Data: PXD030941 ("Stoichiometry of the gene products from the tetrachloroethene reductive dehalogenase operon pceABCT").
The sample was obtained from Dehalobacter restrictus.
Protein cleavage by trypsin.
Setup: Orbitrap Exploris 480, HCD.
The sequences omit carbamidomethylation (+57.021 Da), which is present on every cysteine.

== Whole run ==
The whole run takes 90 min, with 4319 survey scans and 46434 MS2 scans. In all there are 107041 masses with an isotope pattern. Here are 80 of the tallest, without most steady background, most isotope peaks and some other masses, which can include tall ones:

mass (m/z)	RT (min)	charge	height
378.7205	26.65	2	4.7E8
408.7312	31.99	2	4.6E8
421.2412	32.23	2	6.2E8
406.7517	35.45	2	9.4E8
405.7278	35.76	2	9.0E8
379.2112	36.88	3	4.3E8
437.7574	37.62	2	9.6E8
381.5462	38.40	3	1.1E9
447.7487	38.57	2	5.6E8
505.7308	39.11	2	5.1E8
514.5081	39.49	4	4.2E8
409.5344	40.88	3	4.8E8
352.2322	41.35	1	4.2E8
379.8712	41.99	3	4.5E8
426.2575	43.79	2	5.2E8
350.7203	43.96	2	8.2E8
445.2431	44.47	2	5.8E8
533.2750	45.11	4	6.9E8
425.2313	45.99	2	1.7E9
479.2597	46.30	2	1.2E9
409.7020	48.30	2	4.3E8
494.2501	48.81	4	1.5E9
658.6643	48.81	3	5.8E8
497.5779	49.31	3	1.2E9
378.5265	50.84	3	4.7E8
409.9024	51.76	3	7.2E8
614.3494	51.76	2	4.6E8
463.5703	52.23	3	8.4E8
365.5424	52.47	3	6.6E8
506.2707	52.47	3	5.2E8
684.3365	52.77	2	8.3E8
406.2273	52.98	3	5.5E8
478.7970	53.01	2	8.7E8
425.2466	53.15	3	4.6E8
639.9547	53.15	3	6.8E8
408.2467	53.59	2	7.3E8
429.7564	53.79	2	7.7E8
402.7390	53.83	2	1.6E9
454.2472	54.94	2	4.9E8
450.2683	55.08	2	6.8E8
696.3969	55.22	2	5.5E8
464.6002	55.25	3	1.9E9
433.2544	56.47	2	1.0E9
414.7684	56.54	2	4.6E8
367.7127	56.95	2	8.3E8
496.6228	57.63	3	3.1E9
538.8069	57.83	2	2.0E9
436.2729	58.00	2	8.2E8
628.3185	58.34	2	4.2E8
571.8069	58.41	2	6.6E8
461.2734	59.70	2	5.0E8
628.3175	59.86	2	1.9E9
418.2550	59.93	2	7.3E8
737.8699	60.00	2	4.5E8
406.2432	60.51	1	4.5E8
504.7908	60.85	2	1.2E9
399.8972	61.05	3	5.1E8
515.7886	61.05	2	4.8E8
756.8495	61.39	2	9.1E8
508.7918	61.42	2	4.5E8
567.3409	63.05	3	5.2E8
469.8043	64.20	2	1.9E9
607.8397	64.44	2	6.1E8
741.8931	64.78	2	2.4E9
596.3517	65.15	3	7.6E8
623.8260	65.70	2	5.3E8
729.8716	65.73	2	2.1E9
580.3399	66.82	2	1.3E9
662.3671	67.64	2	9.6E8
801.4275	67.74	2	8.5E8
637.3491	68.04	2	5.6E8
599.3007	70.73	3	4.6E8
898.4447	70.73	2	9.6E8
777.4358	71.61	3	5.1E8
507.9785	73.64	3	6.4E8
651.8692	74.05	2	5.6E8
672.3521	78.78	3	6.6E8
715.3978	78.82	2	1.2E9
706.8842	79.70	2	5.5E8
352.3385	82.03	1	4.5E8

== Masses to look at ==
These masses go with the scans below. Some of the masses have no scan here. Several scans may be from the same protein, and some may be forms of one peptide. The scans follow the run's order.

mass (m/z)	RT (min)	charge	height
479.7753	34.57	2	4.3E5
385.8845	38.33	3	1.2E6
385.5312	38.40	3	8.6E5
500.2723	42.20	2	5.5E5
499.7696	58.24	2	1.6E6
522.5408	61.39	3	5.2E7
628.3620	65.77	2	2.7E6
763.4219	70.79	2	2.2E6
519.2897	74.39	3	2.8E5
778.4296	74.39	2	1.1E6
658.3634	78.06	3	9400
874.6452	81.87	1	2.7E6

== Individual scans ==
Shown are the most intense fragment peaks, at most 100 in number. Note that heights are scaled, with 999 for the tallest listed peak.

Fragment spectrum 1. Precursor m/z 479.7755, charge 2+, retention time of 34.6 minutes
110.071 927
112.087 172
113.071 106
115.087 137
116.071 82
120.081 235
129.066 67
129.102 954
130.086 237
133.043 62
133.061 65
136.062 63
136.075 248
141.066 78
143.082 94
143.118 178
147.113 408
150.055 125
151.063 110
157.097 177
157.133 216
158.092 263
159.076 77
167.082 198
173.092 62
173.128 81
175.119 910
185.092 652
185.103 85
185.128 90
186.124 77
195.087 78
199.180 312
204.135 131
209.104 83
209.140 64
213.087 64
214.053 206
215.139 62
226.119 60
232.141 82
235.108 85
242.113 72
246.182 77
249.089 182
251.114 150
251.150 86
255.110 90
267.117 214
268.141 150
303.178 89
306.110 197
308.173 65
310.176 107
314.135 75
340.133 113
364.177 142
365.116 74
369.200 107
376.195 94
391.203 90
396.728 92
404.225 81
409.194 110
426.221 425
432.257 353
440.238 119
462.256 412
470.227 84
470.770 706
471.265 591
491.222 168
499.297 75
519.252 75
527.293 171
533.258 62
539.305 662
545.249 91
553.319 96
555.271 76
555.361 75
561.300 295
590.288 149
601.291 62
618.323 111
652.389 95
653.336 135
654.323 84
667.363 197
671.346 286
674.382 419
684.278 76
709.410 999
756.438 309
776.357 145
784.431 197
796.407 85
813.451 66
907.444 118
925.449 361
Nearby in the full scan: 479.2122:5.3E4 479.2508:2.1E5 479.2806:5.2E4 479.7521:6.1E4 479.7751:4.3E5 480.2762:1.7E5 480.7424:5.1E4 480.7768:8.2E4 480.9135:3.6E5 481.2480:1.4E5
Peptide: QRLEGSIR
Confidence: 99%
Protein: UDP-N-acetylglucosamine 1-carboxyvinyltransferase (murA, A0A857DL85)
Interpreted peaks:
ion	m/z
y1	175.119
parent-H2O++	470.770
parent-NH3++	471.265
y6	674.382
y4	432.257
a7	756.438
y5	561.300
b6	671.346
y1-NH3	158.092
b7	784.431
immonium R-NH3	112.087
b4	527.293
b2-NH3	268.141
b6-H2O	653.336
b6-NH3	654.323
a4	499.297
y7-NH3	813.451
Further peaks fit a co-eluting peptide: TM[Oxidation]GIIGHGR [z=2] - y2 232.141, b2 249.089, b3 306.110, y3 369.200, y4 426.221, y5 539.305, y6 652.389, y7 709.410

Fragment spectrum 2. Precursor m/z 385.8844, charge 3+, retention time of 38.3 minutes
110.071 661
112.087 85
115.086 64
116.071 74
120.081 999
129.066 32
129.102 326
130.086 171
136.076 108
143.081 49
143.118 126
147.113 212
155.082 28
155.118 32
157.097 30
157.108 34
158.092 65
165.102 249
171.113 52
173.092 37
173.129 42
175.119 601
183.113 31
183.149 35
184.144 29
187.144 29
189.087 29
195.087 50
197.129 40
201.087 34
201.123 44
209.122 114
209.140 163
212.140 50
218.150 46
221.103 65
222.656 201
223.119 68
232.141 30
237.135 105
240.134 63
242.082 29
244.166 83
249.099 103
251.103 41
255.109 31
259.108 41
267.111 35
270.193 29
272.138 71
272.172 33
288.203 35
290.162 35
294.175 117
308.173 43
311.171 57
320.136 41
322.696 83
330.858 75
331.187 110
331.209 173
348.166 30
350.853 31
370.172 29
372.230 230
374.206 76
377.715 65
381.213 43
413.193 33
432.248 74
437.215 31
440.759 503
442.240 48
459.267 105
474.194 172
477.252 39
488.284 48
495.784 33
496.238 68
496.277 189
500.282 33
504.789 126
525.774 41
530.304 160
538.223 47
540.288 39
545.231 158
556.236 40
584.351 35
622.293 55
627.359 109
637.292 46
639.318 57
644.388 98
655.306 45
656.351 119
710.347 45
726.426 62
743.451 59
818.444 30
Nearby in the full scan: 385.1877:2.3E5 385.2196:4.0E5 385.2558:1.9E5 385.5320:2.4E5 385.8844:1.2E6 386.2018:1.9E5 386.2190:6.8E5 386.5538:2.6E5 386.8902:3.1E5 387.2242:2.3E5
Peptide: FQHVAELRR
Confidence: 99%
Protein: UDP-N-acetylglucosamine 1-carboxyvinyltransferase (murA, A0A857DL85)
Interpreted peaks:
ion	m/z
immonium F	120.081
immonium H	110.071
y1	175.119
y7++	440.759
y6++	372.230
y3++	222.656
y8-NH3++	496.277
int HV-CO	209.140
int VA-CO	143.118
y8++	504.789
y7+++	294.175
y5-NH3	627.359
int HV	237.135
y5	644.388
immonium R-NH3	112.087
y5++	322.696
y7-NH3++	432.248
y1-NH3	158.092
y6-NH3	726.426
y6	743.451
int VA	171.113
int HVA	308.173
b2-NH3	259.108
int AE-CO	173.092
y1-H2O	157.108
int AE	201.087
b3	413.193
y8-H2O++	495.784
int HVAE	437.215
int LR	270.193
Further peaks fit a co-eluting peptide: SRDDAIDYAK [z=3] - y1 147.113, y2 218.150, y3 381.213, b4 474.194, y4 496.238, b5 545.231

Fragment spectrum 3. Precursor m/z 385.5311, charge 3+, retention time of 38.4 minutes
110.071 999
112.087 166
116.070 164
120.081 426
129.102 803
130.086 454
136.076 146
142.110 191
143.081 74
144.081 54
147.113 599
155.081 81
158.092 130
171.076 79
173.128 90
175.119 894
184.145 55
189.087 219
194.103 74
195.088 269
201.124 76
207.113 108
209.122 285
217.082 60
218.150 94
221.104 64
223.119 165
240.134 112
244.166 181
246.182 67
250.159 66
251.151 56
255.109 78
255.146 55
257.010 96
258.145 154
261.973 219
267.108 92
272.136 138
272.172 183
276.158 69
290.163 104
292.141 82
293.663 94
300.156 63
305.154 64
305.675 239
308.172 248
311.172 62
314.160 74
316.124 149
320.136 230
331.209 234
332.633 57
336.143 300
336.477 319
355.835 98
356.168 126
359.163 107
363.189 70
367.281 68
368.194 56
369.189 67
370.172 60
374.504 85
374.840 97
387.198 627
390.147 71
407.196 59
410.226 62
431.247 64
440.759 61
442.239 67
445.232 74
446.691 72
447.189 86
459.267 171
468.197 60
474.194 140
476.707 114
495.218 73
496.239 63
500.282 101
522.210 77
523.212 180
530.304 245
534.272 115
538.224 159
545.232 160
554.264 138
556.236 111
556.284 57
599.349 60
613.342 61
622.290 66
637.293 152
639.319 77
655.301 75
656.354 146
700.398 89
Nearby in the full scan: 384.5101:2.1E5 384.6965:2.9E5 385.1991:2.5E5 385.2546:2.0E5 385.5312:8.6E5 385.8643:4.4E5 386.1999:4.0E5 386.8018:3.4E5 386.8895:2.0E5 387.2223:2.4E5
Peptide: STEHTVIPDR
Confidence: 99%
Protein: UDP-N-acetylglucosamine 1-carboxyvinyltransferase (murA, A0A857DL85)
Interpreted peaks:
ion	m/z
immonium H	110.071
y1	175.119
y3	387.198
b2	189.087
immonium R-NH3	112.087
b5-H2O	538.224
b6-H2O	637.293
y2-H2O	272.136
y1-NH3	158.092
y9++	534.272
b5	556.236
y4	500.282
y6	700.398
b2-H2O	171.076
b6	655.301
y3++	194.103
y3-H2O	369.189
y7-H2O++	410.226
y3-NH3	370.172
y5	599.349

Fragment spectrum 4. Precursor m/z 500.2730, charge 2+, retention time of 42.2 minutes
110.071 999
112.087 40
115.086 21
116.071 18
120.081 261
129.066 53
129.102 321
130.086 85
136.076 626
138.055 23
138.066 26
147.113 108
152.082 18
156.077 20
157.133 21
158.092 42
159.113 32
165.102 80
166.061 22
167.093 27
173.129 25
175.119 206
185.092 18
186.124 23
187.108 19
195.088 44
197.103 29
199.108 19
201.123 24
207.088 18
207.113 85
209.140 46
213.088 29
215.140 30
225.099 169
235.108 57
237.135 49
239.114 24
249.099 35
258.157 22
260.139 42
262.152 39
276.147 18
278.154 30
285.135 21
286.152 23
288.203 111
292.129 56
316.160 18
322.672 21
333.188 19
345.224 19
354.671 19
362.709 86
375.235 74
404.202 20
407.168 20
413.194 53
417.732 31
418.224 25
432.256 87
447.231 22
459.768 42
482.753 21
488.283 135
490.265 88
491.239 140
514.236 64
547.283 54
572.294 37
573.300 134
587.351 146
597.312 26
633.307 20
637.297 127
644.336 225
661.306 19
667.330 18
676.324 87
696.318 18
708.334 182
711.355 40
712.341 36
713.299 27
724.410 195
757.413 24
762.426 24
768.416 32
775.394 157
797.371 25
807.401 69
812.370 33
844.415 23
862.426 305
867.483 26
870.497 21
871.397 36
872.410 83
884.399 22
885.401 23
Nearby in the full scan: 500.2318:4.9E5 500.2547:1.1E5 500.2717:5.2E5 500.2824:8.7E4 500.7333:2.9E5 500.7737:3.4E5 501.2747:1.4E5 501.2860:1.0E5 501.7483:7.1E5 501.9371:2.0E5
Against scan 2, the neutral mass is about 156.10 Da lighter. Shared peaks include that scan's b3 and y1. Shifted by that mass, divided by the ion's charge: that scan's y5 to 488.283 (y4 here), y6 to 587.351 (y5 here), y7++ to 362.709 (y6++ here).
Peptide: FQHVAELR
Confidence: 98%
Protein: UDP-N-acetylglucosamine 1-carboxyvinyltransferase (murA, A0A857DL85)
Interpreted peaks:
ion	m/z
immonium H	110.071
immonium F	120.081
y1	175.119
y6	724.410
y5	587.351
y4	488.283
y2	288.203
y6++	362.709
b3	413.194
y1-NH3	158.092
immonium R-NH3	112.087
b6	712.341
y7-H2O++	417.732
y7-NH3++	418.224
Further peaks fit a co-eluting peptide: GAYAM[Oxidation]DISR [z=2] - b2 129.066, y2 262.152, b3 292.129, y3 375.235, y4 490.265, y5 637.297, y6 708.334, y7 871.397

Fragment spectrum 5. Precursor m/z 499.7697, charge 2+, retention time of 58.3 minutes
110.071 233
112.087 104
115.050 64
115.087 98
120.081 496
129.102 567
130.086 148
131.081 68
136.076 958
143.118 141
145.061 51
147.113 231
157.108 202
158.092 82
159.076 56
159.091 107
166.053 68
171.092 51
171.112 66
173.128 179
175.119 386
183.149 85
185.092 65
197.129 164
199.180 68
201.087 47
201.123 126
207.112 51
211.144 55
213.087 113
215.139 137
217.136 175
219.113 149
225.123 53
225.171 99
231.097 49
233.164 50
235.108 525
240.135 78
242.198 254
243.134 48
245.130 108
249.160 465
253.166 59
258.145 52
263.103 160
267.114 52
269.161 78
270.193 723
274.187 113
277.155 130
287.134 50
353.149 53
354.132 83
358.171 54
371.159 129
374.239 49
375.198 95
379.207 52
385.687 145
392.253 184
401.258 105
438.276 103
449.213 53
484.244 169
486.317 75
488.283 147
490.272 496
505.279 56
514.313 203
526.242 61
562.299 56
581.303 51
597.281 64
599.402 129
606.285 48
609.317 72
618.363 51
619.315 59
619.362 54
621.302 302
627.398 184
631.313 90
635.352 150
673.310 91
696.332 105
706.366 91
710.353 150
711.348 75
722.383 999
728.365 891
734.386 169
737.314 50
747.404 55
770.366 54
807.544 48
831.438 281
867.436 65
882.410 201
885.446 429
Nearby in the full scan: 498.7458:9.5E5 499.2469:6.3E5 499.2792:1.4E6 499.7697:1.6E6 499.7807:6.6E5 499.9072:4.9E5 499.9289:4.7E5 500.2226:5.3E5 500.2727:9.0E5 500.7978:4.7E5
Peptide: IYSFLAER
Confidence: 99%
Protein: Pilus assembly protein PilM (GQ588_06710, A0A857DJ19)
Interpreted peaks:
ion	m/z
y6	722.383
immonium Y	136.076
immonium F	120.081
a2	249.160
y7	885.446
y1	175.119
y1-H2O	157.108
y5	635.352
y4	488.283
b2	277.155
immonium R-NH3	112.087
y3	375.198
y1-NH3	158.092
y7-H2O	867.436
y3-NH3	358.171
y2-NH3	287.134

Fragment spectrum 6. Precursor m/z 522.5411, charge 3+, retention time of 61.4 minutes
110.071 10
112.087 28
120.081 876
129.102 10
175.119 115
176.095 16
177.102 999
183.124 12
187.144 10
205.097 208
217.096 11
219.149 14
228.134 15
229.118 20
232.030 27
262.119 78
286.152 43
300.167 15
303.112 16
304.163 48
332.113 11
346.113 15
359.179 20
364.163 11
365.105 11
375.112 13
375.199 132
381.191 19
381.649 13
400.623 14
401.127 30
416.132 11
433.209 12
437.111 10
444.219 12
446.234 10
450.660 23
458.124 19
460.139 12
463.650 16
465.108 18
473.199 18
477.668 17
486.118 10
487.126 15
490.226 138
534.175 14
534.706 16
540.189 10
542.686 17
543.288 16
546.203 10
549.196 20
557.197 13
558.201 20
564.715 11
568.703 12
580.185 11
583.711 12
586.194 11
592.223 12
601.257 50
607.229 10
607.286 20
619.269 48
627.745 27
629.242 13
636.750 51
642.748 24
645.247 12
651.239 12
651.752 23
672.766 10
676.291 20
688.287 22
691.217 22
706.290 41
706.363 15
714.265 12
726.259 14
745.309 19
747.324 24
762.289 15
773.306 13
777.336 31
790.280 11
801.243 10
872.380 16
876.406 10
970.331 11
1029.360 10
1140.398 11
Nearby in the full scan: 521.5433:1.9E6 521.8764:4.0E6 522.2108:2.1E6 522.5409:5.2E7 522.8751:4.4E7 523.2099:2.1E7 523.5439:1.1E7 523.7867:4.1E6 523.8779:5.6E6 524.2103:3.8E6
Peptide: unidentified

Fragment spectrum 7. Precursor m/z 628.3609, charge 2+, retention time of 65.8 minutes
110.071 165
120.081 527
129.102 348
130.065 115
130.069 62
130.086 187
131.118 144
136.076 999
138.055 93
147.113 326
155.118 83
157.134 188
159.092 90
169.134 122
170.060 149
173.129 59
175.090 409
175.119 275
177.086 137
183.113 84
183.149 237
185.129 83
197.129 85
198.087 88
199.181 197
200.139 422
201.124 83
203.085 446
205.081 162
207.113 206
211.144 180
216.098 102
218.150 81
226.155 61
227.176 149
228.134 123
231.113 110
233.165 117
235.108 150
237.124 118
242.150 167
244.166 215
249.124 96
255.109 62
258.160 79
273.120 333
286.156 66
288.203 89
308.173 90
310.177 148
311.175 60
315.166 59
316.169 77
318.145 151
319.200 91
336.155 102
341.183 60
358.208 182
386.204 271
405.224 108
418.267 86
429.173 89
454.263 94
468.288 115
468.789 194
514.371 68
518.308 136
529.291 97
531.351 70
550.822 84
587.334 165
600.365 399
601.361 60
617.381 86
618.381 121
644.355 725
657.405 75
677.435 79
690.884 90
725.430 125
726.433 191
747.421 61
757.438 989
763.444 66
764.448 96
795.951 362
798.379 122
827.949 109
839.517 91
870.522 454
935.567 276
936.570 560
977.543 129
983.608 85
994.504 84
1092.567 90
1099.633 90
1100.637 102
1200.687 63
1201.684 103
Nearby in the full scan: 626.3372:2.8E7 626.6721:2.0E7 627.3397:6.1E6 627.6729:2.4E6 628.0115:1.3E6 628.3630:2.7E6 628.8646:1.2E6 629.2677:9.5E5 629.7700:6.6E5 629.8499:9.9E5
Peptide: ASNLILGPMLAR
Confidence: 85%
Protein: UDP-N-acetylglucosamine 1-carboxyvinyltransferase (murA, A0A857DL85)
Interpreted peaks:
ion	m/z
y7	757.438
y6	644.355
y8	870.522
b3	273.120
y1	175.119
b4	386.204
a4	358.208
y5	587.334
y9	983.608
b3-H2O	255.109

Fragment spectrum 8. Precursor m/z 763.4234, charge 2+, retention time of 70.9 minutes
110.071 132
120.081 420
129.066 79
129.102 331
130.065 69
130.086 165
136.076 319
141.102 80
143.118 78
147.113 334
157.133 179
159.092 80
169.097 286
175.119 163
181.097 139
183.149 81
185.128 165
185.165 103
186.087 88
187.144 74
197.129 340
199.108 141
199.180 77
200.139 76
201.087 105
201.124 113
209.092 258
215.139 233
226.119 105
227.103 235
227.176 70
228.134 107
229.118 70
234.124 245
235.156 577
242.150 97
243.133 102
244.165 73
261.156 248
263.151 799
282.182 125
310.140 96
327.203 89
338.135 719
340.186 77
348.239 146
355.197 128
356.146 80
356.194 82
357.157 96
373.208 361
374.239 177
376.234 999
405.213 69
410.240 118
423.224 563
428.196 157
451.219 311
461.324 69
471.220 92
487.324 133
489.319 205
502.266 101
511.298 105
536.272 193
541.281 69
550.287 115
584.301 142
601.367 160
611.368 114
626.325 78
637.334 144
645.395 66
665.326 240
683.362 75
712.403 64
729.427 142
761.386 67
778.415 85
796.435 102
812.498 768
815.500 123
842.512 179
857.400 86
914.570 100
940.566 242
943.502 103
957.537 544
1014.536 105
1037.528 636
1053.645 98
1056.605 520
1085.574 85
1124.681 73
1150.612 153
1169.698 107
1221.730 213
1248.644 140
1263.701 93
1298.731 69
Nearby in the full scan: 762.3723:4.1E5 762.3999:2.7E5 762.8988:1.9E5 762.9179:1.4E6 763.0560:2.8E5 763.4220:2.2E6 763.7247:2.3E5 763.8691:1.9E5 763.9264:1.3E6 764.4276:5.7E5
Peptide: EPEIVDLQNLLNK with an M+1 precursor
Confidence: 90%
Protein: UDP-N-acetylglucosamine 1-carboxyvinyltransferase (murA, A0A857DL85)
Interpreted peaks:
ion	m/z
b3-H2O	338.135
y8	957.537
y9	1056.605
y1	147.113
y1-H2O	129.102
b4-H2O	451.219
b2-H2O	209.092
y2	261.156
b2	227.103
y7	842.512
y3	374.239
y1-NH3	130.086
y5	601.367
y6	729.427
a2	199.108
y4	487.324
b5-H2O	550.287
y10	1169.698
int DLQN	471.220
int LQN	356.194
b3	356.146
int PEI	340.186
y11	1298.731
y6-NH3	712.403

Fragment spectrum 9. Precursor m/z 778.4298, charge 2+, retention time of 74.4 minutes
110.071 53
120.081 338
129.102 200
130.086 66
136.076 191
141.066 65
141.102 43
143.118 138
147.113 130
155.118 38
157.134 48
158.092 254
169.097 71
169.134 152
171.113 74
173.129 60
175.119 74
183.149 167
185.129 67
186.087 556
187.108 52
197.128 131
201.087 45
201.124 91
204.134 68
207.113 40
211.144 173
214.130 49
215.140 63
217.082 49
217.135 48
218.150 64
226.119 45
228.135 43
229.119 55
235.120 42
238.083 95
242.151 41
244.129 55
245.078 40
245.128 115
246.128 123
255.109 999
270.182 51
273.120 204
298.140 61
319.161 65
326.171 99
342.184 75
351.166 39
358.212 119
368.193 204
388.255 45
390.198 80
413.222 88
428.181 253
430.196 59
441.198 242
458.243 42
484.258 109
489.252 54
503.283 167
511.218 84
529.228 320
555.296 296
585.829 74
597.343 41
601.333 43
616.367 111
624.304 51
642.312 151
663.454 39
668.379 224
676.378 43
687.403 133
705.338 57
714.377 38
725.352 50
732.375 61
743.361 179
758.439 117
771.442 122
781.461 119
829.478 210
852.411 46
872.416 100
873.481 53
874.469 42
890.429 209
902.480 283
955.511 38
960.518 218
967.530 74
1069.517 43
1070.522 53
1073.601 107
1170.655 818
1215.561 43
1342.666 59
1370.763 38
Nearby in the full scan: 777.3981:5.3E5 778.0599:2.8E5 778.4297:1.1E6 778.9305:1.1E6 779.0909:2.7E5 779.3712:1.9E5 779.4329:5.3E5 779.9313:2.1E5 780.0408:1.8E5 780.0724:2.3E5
Peptide: NASLPLMAAAILADGK
Confidence: 99%
Protein: UDP-N-acetylglucosamine 1-carboxyvinyltransferase (murA, A0A857DL85)
Interpreted peaks:
ion	m/z
b3-H2O	255.109
y12	1170.655
b2	186.087
int PLMAAA	555.296
a2	158.092
y10	960.518
y9	829.478
b3	273.120
b4-H2O	368.193
y1-H2O	129.102
y5	503.283
y7	687.403
y1	147.113
y8	758.439
a3	245.128
y6	616.367
int PLMAA	484.258
y11	1073.601
int PLMA	413.222
y4	390.198
int PLM	342.184
y12++	585.829
y2	204.134
y1-NH3	130.086
y3	319.161
y2-NH3	187.108
y14	1370.763

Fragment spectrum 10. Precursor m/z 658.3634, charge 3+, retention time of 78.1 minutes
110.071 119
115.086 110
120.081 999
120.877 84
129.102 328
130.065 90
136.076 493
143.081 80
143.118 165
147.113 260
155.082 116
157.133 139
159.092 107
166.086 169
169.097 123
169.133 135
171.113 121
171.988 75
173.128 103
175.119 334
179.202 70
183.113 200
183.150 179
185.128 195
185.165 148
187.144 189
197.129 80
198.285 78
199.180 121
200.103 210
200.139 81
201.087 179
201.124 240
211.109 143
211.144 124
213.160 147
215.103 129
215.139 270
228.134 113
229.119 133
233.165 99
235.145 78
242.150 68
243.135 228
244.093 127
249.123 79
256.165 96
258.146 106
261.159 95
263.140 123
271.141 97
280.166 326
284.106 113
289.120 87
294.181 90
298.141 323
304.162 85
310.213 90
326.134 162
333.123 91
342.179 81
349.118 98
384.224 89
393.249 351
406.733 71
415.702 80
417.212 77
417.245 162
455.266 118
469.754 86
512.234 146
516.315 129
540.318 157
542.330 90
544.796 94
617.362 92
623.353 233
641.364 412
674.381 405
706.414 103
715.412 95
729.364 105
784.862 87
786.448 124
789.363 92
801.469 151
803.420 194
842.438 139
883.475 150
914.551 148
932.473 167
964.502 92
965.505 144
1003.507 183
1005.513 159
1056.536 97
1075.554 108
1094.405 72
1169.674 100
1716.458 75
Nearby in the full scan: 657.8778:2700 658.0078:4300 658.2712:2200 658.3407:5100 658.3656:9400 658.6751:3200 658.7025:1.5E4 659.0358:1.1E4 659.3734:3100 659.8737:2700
Peptide: AGAALFLAALAAEEGTVLER
Confidence: 99%
Protein: UDP-N-acetylglucosamine 1-carboxyvinyltransferase (murA, A0A857DL85)
Interpreted peaks:
ion	m/z
immonium F	120.081
y6	674.381
y1	175.119
b3	200.103
y7	803.420
y9	1003.507
y8	932.473
y3	417.245
y4	516.315
b9	786.448
int GTV	258.146
b4	271.141
y10-H2O	1056.536
int AAL	256.165
b8	715.412
y5	617.362
b5	384.224
y2	304.162

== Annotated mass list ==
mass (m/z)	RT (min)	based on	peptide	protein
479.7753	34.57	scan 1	QRLEGSIR	murA
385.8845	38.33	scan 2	FQHVAELRR	murA
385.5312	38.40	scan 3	STEHTVIPDR	murA
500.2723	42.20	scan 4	FQHVAELR	murA
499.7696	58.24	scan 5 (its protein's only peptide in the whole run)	IYSFLAER	Pilus assembly protein PilM (A0A857DJ19) (rests on one peptide)
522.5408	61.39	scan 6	unknown	-
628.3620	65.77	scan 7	ASNLILGPMLAR	murA
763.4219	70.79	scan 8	EPEIVDLQNLLNK with an M+1 precursor	murA
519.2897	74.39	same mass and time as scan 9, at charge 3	NASLPLMAAAILADGK	murA
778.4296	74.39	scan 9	NASLPLMAAAILADGK	murA
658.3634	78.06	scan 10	AGAALFLAALAAEEGTVLER	murA
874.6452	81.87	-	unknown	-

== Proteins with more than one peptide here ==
- Scans 1, 2, 3, 4, 7, 8, 9 and 10: 8 peptides of UDP-N-acetylglucosamine 1-carboxyvinyltransferase (murA, A0A857DL85). These scans cover residues 12-19, 25-40, 95-106, 190-202, 225-234, 333-341 and 373-392 of its 420 residues.